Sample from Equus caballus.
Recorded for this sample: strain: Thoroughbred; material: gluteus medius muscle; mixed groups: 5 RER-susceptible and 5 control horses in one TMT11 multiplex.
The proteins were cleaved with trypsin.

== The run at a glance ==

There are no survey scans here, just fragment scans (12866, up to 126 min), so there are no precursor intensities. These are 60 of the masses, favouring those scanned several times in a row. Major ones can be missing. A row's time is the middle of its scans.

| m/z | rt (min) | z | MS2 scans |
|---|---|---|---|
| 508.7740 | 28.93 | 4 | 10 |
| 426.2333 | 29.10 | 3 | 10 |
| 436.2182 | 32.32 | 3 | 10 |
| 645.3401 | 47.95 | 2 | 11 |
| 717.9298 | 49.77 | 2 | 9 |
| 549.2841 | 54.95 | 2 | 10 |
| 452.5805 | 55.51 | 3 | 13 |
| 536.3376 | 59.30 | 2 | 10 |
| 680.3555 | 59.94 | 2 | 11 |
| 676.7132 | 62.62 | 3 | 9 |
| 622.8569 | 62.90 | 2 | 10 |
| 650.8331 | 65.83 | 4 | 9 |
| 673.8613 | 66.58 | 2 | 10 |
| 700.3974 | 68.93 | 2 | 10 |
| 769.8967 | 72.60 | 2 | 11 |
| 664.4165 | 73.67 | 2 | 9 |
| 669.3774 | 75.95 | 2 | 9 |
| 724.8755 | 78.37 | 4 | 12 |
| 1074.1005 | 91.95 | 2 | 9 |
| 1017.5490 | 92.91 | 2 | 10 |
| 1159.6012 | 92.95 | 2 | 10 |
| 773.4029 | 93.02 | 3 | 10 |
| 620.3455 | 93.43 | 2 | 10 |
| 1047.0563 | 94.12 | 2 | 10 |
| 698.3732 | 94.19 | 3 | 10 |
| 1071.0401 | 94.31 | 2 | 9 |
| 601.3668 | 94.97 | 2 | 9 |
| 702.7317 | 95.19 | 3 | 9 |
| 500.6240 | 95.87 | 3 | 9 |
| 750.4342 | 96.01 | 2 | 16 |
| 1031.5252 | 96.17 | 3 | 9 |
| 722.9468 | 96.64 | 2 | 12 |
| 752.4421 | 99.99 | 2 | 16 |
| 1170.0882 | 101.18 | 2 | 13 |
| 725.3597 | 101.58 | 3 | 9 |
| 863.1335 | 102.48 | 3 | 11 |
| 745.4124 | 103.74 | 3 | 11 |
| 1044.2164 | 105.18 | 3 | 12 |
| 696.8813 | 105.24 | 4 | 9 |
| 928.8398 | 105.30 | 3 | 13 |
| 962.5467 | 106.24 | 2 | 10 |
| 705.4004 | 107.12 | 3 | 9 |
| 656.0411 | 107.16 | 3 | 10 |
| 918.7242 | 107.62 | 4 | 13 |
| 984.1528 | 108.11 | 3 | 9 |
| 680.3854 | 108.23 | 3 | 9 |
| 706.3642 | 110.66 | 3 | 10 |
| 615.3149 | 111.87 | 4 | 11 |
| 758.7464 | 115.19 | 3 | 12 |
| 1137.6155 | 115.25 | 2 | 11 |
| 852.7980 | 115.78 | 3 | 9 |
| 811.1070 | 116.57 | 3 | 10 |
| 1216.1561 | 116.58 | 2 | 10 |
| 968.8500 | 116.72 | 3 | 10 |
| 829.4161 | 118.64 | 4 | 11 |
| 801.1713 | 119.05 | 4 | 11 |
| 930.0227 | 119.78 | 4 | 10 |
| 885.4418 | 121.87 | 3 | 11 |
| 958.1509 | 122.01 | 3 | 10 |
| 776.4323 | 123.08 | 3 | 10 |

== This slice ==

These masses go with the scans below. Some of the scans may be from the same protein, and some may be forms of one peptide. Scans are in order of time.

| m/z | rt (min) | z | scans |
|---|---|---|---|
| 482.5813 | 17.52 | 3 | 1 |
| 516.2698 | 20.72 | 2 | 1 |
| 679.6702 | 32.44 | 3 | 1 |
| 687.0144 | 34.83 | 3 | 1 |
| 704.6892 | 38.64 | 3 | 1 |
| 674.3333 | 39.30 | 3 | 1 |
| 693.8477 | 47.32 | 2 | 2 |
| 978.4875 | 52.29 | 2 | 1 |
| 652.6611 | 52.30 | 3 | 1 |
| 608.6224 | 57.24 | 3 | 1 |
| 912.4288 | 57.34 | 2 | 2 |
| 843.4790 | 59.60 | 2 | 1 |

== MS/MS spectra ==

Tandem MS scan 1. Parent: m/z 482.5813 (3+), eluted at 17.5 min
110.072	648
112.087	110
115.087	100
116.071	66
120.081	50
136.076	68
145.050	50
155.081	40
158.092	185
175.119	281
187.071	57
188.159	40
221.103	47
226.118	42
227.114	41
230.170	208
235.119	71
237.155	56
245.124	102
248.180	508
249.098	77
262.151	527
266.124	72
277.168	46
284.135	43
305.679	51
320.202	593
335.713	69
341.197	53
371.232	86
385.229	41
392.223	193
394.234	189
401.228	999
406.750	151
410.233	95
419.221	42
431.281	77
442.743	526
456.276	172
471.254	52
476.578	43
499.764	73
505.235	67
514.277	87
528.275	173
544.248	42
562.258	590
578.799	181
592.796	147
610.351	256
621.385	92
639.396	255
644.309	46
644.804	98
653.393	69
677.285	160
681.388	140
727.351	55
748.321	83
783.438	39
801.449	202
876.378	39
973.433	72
Peptide candidates:
#1 (tmt)-SRPGAADGGGESR (99%)
Source protein: Immunoglobulin-like and fibronectin type III domain-containing protein 1 (A0A3Q2HDI2)
Annotated peaks:
y_1	175.119
y_2	262.151
y_5	505.235
y_6	562.258
y_7	677.285
y_8	748.321
y_10	876.378
y_11	973.433
b_2²⁺	237.155
b_6²⁺	385.229
b_7²⁺	442.743
b_8²⁺	471.254
b_9²⁺	499.764
b_10²⁺	528.275
b_11²⁺	592.796
y_1-NH3	158.092
y_2-NH3	245.124
y_6-H2O	544.248
b_2-NH3	456.276
b_3-NH3²⁺	277.168
b_4-NH3	610.351
b_4-NH3²⁺	305.679
b_5-NH3	681.388
b_5-NH3²⁺	341.197
p-H2O³⁺	476.578
internal-PG	155.081
internal-AD	187.071
internal-PGA	226.118
imm(R-NH3)	112.087
tag ion	230.170

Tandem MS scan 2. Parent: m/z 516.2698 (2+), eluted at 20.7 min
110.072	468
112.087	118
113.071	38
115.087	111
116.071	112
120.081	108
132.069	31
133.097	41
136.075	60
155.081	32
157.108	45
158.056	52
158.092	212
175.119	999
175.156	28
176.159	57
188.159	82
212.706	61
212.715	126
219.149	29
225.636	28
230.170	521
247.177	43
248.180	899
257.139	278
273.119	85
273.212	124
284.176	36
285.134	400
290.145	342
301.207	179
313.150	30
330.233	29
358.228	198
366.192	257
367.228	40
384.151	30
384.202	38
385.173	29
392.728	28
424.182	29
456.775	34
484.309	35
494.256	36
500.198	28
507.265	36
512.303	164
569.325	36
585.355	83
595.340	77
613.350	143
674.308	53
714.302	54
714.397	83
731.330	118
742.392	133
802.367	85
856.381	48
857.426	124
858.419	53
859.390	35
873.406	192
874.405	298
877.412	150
Peptide candidates:
#1 (tmt)-AGPGTEDR (99%)
Source protein: Immunoglobulin-like and fibronectin type III domain-containing protein 1 (A0A3Q2HDI2)
Annotated peaks:
y_1	175.119
y_2	290.145
y_6	674.308
y_7	731.330
b_1	301.207
b_2	358.228
b_4	512.303
b_5	613.350
b_6	742.392
b_7	857.426
y_1-H2O	157.108
y_1-NH3	158.092
y_2-NH3	273.119
y_7-NH3	714.302
b_5-H2O	595.340
a_1	273.212
a_2	330.233
a_4	484.309
a_5	585.355
a_6	714.397
p-H2O²⁺	507.265
internal-GPGT	313.150
internal-PGTE	385.173
internal-PGTED	500.198
imm(R-NH3)	112.087
tag ion	230.170

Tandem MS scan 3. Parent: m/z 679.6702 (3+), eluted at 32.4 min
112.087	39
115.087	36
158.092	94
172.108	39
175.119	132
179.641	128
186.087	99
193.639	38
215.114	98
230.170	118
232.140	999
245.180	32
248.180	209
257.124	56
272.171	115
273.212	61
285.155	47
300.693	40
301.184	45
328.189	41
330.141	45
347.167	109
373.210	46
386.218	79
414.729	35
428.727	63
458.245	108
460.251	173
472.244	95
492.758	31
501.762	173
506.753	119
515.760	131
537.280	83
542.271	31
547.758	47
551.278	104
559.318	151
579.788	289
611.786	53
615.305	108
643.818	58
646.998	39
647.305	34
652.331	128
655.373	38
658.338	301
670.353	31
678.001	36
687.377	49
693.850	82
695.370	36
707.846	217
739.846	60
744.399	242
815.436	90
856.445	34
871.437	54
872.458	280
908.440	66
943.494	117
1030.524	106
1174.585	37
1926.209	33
Peptide candidates:
#1 (tmt)-RM(ox)GEGSGSSAGAGQVLDGR (99%)
Source protein: Immunoglobulin-like and fibronectin type III domain-containing protein 1 (A0A3Q2HDI2)
Annotated peaks:
y_1	175.119
y_2	232.140
y_3	347.167
y_4	460.251
y_5	559.318
y_6	687.377
y_7	744.399
y_8	815.436
y_9	872.458
y_10	943.494
y_11	1030.524
y_13	1174.585
b_1²⁺	193.639
b_9²⁺	547.758
b_11²⁺	611.786
b_12²⁺	647.305
b_14²⁺	739.846
y_1-NH3	158.092
y_2-NH3	215.114
y_3-NH3	330.141
y_6-NH3	670.353
b_4-CH4SO	655.373
b_7-CH4SO	856.445
p-CH4SO³⁺	658.338
internal-GQ	186.087
internal-AGQ	257.124
internal-GQV	285.155
internal-VLD	328.189
imm(R-NH3)	112.087
tag ion	230.170

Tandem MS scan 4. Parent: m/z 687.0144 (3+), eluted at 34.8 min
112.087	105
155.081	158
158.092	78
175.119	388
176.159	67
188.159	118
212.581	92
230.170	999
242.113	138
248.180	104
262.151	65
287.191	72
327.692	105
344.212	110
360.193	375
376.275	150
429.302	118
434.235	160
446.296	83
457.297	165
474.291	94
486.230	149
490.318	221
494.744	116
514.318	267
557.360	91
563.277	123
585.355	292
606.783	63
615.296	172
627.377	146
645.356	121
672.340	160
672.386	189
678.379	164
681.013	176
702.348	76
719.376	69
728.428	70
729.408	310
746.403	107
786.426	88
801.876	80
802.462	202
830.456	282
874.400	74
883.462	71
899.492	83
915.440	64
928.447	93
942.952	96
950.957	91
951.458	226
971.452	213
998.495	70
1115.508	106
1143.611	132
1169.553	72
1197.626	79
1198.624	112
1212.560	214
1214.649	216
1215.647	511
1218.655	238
Peptide candidates:
#1 (tmt)-GGLGASGTPGSPGDREATSR (99%)
Source protein: Immunoglobulin-like and fibronectin type III domain-containing protein 1 (A0A3Q2HDI2)
Annotated peaks:
y_1	175.119
y_2	262.151
y_4	434.235
y_5	563.277
y_6	719.376
y_6²⁺	360.193
y_9²⁺	494.744
y_12²⁺	615.296
y_17²⁺	801.876
b_1	287.191
b_2	344.212
b_3	457.297
b_4	514.318
b_5	585.355
b_6	672.386
b_7	729.408
b_8	830.456
y_1-NH3	158.092
y_6-NH3	702.348
y_8-NH3	874.400
y_9-NH3	971.452
y_9-NH3²⁺	486.230
y_11-NH3	1115.508
y_12-NH3	1212.560
y_12-NH3²⁺	606.783
a_3	429.302
a_5	557.360
a_8	802.462
p-H2O³⁺	681.013
internal-PG	155.081
internal-PGS	242.113
imm(R-NH3)	112.087
tag ion	230.170

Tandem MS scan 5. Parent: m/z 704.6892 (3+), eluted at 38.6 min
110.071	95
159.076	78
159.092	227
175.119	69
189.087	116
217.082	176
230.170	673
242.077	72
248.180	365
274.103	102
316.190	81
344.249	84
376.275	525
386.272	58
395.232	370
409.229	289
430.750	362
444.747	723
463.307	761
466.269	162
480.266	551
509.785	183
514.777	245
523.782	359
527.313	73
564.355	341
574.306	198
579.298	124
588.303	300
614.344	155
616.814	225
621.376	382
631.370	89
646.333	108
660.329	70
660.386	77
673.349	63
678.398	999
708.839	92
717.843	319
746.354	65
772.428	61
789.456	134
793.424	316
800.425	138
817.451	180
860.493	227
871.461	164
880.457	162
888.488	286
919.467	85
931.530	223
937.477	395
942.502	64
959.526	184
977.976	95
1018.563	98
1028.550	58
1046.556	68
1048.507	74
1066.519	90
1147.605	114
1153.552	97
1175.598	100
Peptide candidates:
#1 (tmt)-RSASWAASEGSDGGTSK(tmt) (99%)
Source protein: Immunoglobulin-like and fibronectin type III domain-containing protein 1 (A0A3Q2HDI2)
Annotated peaks:
y_1	376.275
y_2	463.307
y_3	564.355
y_4	621.376
y_5	678.398
y_6	793.424
y_7	880.457
y_8	937.477
y_9	1066.519
y_10	1153.552
b_1	386.272
b_4	631.370
b_4²⁺	316.190
b_5	817.451
b_5²⁺	409.229
b_6	888.488
b_6²⁺	444.747
b_7	959.526
b_7²⁺	480.266
b_8	1046.556
b_8²⁺	523.782
b_9	1175.598
b_9²⁺	588.303
b_10²⁺	616.814
b_11²⁺	660.329
b_12²⁺	717.843
b_13²⁺	746.354
y_5-H2O	660.386
y_8-H2O	919.467
y_9-H2O	1048.507
b_3-NH3	527.313
b_4-NH3	614.344
b_5-NH3	800.425
b_6-NH3	871.461
b_7-NH3	942.502
b_8-H2O	1028.550
b_8-H2O²⁺	514.777
b_9-H2O²⁺	579.298
b_12-H2O²⁺	708.839
a_5	789.456
a_6	860.493
a_7	931.530
a_8	1018.563
a_9	1147.605
internal-SA	159.076
internal-TS	189.087
internal-SE	217.082
internal-SEG	274.103
imm(W)	159.092
tag ion	230.170

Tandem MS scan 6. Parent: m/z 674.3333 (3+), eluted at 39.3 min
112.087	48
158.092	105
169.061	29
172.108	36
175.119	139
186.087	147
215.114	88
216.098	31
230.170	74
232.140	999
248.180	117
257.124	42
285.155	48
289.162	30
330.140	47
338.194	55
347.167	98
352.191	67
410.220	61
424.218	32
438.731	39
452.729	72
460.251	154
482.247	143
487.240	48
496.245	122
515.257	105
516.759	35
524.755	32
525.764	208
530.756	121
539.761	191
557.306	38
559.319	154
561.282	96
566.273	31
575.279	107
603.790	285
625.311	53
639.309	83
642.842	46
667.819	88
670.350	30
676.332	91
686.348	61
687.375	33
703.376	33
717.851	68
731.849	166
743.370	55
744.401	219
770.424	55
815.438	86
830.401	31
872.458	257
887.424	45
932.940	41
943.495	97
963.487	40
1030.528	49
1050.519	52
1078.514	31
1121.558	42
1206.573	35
Compared with scan 3, this peptide measures about 16.01 Da lighter. Shared peaks include that scan's y_4, y_5, y_6, y_7, y_8, y_9, y_10 and y_11. Shifted by that mass, divided by the ion's charge: scan 3's b_9²⁺ to 539.761, b_11²⁺ to 603.790, b_12²⁺ to 639.309, b_14²⁺ to 731.849.
Peptide candidates:
#1 (tmt)-RMGEGSGSSAGAGQVLDGR (99%)
Source protein: Immunoglobulin-like and fibronectin type III domain-containing protein 1 (A0A3Q2HDI2)
Annotated peaks:
y_1	175.119
y_2	232.140
y_3	347.167
y_4	460.251
y_5	559.319
y_6	687.375
y_7	744.401
y_8	815.438
y_9	872.458
y_10	943.495
y_11	1030.528
b_4	703.376
b_4²⁺	352.191
b_6²⁺	424.218
b_7²⁺	452.729
b_8²⁺	496.245
b_9	1078.514
b_9²⁺	539.761
b_10²⁺	575.279
b_11	1206.573
b_11²⁺	603.790
b_12²⁺	639.309
b_13²⁺	667.819
b_14²⁺	731.849
y_1-NH3	158.092
y_2-NH3	215.114
y_3-NH3	330.140
y_6-NH3	670.350
b_3-NH3	557.306
b_4-NH3	686.348
b_5-NH3	743.370
b_6-NH3	830.401
b_7-NH3	887.424
b_8-H2O²⁺	487.240
b_9-H2O²⁺	530.756
b_10-H2O²⁺	566.273
a_9	1050.519
internal-GQ	186.087
internal-SAG	216.098
internal-AGQ	257.124
internal-GQV	285.155
imm(R-NH3)	112.087
tag ion	230.170

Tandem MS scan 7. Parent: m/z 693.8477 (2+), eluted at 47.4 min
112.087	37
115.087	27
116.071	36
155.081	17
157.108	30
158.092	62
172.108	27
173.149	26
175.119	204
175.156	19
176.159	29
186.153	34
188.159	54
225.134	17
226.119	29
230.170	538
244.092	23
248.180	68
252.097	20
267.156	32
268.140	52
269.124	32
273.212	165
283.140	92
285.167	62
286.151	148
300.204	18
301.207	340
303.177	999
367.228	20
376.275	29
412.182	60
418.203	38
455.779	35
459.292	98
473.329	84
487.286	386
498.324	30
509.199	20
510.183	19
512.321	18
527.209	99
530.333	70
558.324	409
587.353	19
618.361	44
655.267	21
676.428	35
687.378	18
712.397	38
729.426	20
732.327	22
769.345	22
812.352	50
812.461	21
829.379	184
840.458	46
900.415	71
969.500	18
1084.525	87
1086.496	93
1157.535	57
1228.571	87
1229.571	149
Peptide candidates:
#1 (tmt)-AWAPGQEDQR (99%)
Source protein: Immunoglobulin-like and fibronectin type III domain-containing protein 1 (A0A3Q2HDI2)
Annotated peaks:
y_1	175.119
y_2	303.177
y_3	418.203
y_6	732.327
y_7	829.379
y_8	900.415
y_9	1086.496
b_1	301.207
b_2	487.286
b_3	558.324
b_5	712.397
b_6	840.458
b_7	969.500
b_8	1084.525
y_1-H2O	157.108
y_1-NH3	158.092
y_2-H2O	285.167
y_2-NH3	286.151
y_7-NH3	812.352
a_1	273.212
a_2	459.292
a_3	530.333
a_6	812.461
internal-PG	155.081
internal-APG	226.119
internal-DQ	244.092
internal-PGQ	283.140
internal-PGQE	412.182
internal-PGQED	527.209
internal-PGQEDQ	655.267
imm(R-NH3)	112.087
tag ion	230.170

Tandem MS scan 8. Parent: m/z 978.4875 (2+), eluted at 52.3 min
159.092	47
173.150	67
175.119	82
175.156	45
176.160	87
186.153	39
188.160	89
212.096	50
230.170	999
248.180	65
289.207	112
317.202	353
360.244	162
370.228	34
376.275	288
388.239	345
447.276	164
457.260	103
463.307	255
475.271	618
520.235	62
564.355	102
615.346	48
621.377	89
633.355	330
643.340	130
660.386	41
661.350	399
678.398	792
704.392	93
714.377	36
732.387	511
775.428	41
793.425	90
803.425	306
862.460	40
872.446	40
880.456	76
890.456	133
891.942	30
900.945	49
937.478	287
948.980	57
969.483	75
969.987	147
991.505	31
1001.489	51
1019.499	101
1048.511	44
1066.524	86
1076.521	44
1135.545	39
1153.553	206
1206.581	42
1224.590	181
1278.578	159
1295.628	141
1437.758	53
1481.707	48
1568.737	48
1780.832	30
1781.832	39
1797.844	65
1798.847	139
Compared with scan 5, this peptide measures about 156.09 Da lighter. Recurring here: that scan's y_3, y_4, y_5, y_6, y_7, y_8, y_9 and y_10. Shifted by that mass: that scan's b_5 to 661.350 (b_4 here), b_6 to 732.387 (b_5 here), b_7 to 803.425 (b_6 here), b_8 to 890.456 (b_7 here), b_9 to 1019.499 (b_8 here).
Peptide candidates:
#1 (tmt)-SASWAASEGSDGGTSK(tmt) (99%)
Source protein: Immunoglobulin-like and fibronectin type III domain-containing protein 1 (A0A3Q2HDI2)
Annotated peaks:
y_1	376.275
y_2	463.307
y_3	564.355
y_4	621.377
y_5	678.398
y_6	793.425
y_7	880.456
y_8	937.478
y_9	1066.524
y_10	1153.553
y_11	1224.590
y_12	1295.628
y_13	1481.707
y_14	1568.737
b_1	317.202
b_2	388.239
b_3	475.271
b_4	661.350
b_5	732.387
b_6	803.425
b_7	890.456
b_8	1019.499
b_9	1076.521
b_11	1278.578
y_5-H2O	660.386
y_9-H2O	1048.511
y_10-H2O	1135.545
y_11-H2O	1206.581
b_2-H2O	370.228
b_3-H2O	457.260
b_4-H2O	643.340
b_5-H2O	714.377
b_7-H2O	872.446
b_8-H2O	1001.489
a_1	289.207
a_2	360.244
a_3	447.276
a_4	633.355
a_5	704.392
a_6	775.428
a_7	862.460
a_8	991.505
p-H2O²⁺	969.483
imm(W)	159.092
tag ion	230.170
p-H2O²⁺ 13C	969.987

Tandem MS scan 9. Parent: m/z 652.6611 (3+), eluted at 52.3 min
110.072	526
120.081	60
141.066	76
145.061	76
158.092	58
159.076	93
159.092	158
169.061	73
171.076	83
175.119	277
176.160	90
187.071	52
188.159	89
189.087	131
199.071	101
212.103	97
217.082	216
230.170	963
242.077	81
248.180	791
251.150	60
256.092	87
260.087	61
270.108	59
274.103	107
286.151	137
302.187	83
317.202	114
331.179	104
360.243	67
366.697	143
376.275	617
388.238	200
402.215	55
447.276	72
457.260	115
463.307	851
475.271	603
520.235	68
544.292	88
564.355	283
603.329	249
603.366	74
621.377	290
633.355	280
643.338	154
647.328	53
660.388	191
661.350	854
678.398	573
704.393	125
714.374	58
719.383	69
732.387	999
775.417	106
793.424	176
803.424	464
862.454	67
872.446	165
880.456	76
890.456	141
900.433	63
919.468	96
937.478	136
The same neutral mass as scan 8, at another charge and at about the same time. Shared peaks include scan 8's y_1, y_2, y_3, y_4, y_5, y_6, y_7 and y_8.
Peptide candidates:
#1 (tmt)-SASWAASEGSDGGTSK(tmt) (99%)
Source protein: Immunoglobulin-like and fibronectin type III domain-containing protein 1 (A0A3Q2HDI2)
Annotated peaks:
y_1	376.275
y_2	463.307
y_3	564.355
y_4	621.377
y_5	678.398
y_6	793.424
y_7	880.456
y_8	937.478
b_1	317.202
b_2	388.238
b_3	475.271
b_4	661.350
b_5	732.387
b_6	803.424
b_7	890.456
y_4-H2O	603.366
y_4-H2O²⁺	302.187
y_5-H2O	660.388
y_6-H2O	775.417
y_7-H2O	862.454
y_8-H2O	919.468
b_3-H2O	457.260
b_4-H2O	643.338
b_5-H2O	714.374
b_7-H2O	872.446
a_2	360.243
a_3	447.276
a_4	633.355
a_5	704.393
internal-AS-H2O	141.066
internal-GS	145.061
internal-AS	159.076
internal-EG-H2O	169.061
internal-TS-H2O	171.076
internal-EG	187.071
internal-TS	189.087
internal-SE-H2O	199.071
internal-SE	217.082
internal-GSD-H2O	242.077
internal-SEG-H2O	256.092
internal-GSD	260.087
internal-SEG	274.103
imm(W)	159.092
tag ion	230.170

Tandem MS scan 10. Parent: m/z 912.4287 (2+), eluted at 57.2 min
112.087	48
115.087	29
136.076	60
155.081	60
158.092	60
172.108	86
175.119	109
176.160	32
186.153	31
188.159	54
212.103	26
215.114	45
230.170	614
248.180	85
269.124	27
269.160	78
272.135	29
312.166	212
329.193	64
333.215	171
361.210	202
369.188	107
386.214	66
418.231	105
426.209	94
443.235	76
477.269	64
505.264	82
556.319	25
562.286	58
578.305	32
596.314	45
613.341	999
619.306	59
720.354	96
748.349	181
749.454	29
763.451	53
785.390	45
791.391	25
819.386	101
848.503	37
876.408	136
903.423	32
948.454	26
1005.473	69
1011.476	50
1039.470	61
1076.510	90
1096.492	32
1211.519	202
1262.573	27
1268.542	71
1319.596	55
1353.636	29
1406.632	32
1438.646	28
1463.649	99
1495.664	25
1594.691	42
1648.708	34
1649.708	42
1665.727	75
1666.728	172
Peptide candidates:
#1 (tmt)-MGSGGEAGYGDGLGGPGR (99%)
Source protein: Immunoglobulin-like and fibronectin type III domain-containing protein 1 (A0A3Q2HDI2)
Annotated peaks:
y_1	175.119
y_3	329.193
y_4	386.214
y_5	443.235
y_6	556.319
y_7	613.341
y_9	785.390
y_10	948.454
y_11	1005.473
y_12	1076.510
y_14	1262.573
y_15	1319.596
y_16	1406.632
y_17	1463.649
b_1	361.210
b_2	418.231
b_3	505.264
b_4	562.286
b_5	619.306
b_6	748.349
b_7	819.386
b_8	876.408
b_9	1039.470
b_10	1096.492
b_11	1211.519
b_12	1268.542
b_14	1438.646
b_15	1495.664
y_1-NH3	158.092
y_2-NH3	215.114
y_3-NH3	312.166
y_4-NH3	369.188
y_5-NH3	426.209
y_7-NH3	596.314
a_1	333.215
a_3	477.269
a_6	720.354
a_7	791.391
a_9	1011.476
p-H2O²⁺	903.423
internal-GP	155.081
internal-GGP	212.103
internal-GGPG	269.124
imm(R-NH3)	112.087
imm(Y)	136.076
tag ion	230.170

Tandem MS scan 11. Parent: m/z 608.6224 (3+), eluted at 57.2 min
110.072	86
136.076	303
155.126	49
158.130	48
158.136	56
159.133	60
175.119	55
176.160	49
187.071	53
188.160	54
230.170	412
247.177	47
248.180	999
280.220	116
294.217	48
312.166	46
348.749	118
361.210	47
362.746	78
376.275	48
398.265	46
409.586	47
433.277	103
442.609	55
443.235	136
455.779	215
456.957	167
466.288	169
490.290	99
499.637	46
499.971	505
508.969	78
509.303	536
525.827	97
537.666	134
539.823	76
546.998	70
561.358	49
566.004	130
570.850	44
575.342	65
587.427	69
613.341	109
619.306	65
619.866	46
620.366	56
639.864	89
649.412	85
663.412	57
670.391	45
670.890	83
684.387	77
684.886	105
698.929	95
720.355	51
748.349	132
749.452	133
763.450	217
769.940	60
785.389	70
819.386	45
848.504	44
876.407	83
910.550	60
The same neutral mass as scan 10, at another charge and at about the same time. Recurring here: scan 10's b_5, b_6, b_7, b_8, y_1, y_5, y_7 and y_9.
Peptide candidates:
#1 (tmt)-MGSGGEAGYGDGLGGPGR (90%)
Source protein: Immunoglobulin-like and fibronectin type III domain-containing protein 1 (A0A3Q2HDI2)
Annotated peaks:
y_1	175.119
y_5	443.235
y_7	613.341
y_9	785.389
b_1	361.210
b_5	619.306
b_6	748.349
b_7	819.386
b_8	876.407
y_3-NH3	312.166
a_6	720.355
imm(Y)	136.076
tag ion	230.170

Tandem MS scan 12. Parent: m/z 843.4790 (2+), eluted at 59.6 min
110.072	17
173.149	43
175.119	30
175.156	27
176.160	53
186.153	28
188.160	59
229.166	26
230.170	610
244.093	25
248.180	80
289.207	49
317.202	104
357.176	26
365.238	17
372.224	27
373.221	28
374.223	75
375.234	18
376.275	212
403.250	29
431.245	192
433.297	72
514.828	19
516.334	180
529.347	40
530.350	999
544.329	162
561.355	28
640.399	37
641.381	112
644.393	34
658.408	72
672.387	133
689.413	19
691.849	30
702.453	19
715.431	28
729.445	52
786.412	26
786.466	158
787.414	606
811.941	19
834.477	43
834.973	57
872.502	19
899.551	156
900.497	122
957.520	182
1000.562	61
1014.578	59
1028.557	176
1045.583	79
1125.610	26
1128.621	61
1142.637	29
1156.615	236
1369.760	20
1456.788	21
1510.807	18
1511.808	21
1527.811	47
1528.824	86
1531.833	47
Peptide candidates:
#1 (tmt)-SGGIQDLGAQPGK(tmt) (99%)
Source protein: Immunoglobulin-like and fibronectin type III domain-containing protein 1 (A0A3Q2HDI2)
Annotated peaks:
y_1	376.275
y_2	433.297
y_3	530.350
y_4	658.408
y_5	729.445
y_6	786.466
y_7	899.551
y_8	1014.578
y_9	1142.637
y_12	1369.760
b_1	317.202
b_2	374.223
b_3	431.245
b_4	544.329
b_5	672.387
b_6	787.414
b_7	900.497
b_8	957.520
b_9	1028.557
b_10	1156.615
y_4-H2O	640.399
y_4-NH3	641.381
y_9-NH3	1125.610
a_1	289.207
a_3	403.250
a_4	516.334
a_5	644.393
a_7	872.502
a_9	1000.562
a_10	1128.621
p-H2O²⁺	834.477
p-NH3²⁺	834.973
internal-QD	244.093
internal-IQD	357.176
tag ion	230.170

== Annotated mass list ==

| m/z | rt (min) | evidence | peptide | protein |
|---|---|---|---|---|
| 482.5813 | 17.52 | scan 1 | (tmt)-SRPGAADGGGESR | Immunoglobulin-like and fibronectin type III domain-containing protein 1 (A0A3Q2HDI2) |
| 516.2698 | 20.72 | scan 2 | (tmt)-AGPGTEDR | Immunoglobulin-like and fibronectin type III domain-containing protein 1 (A0A3Q2HDI2) |
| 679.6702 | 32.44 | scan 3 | (tmt)-RM(ox)GEGSGSSAGAGQVLDGR | Immunoglobulin-like and fibronectin type III domain-containing protein 1 (A0A3Q2HDI2) |
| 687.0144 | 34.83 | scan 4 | (tmt)-GGLGASGTPGSPGDREATSR | Immunoglobulin-like and fibronectin type III domain-containing protein 1 (A0A3Q2HDI2) |
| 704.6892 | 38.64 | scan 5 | (tmt)-RSASWAASEGSDGGTSK(tmt) | Immunoglobulin-like and fibronectin type III domain-containing protein 1 (A0A3Q2HDI2) |
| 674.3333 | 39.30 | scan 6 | (tmt)-RMGEGSGSSAGAGQVLDGR | Immunoglobulin-like and fibronectin type III domain-containing protein 1 (A0A3Q2HDI2) |
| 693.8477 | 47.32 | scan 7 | (tmt)-AWAPGQEDQR | Immunoglobulin-like and fibronectin type III domain-containing protein 1 (A0A3Q2HDI2) |
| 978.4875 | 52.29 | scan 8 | (tmt)-SASWAASEGSDGGTSK(tmt) | Immunoglobulin-like and fibronectin type III domain-containing protein 1 (A0A3Q2HDI2) |
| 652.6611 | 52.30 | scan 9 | (tmt)-SASWAASEGSDGGTSK(tmt) | Immunoglobulin-like and fibronectin type III domain-containing protein 1 (A0A3Q2HDI2) |
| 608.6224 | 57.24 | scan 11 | (tmt)-MGSGGEAGYGDGLGGPGR | Immunoglobulin-like and fibronectin type III domain-containing protein 1 (A0A3Q2HDI2) |
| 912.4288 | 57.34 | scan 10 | (tmt)-MGSGGEAGYGDGLGGPGR | Immunoglobulin-like and fibronectin type III domain-containing protein 1 (A0A3Q2HDI2) |
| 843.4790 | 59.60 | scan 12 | (tmt)-SGGIQDLGAQPGK(tmt) | Immunoglobulin-like and fibronectin type III domain-containing protein 1 (A0A3Q2HDI2) |

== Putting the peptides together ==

- Scans 1, 2, 3, 4, 5, 6, 7, 8, 9, 10, 11 and 12: 9 peptides of Immunoglobulin-like and fibronectin type III domain-containing protein 1 (A0A3Q2HDI2). These scans cover residues 1274-1291, 1349-1365, 1424-1443, 1488-1495, 1518-1536, 1545-1567 and 1688-1700 of its 2645 residues.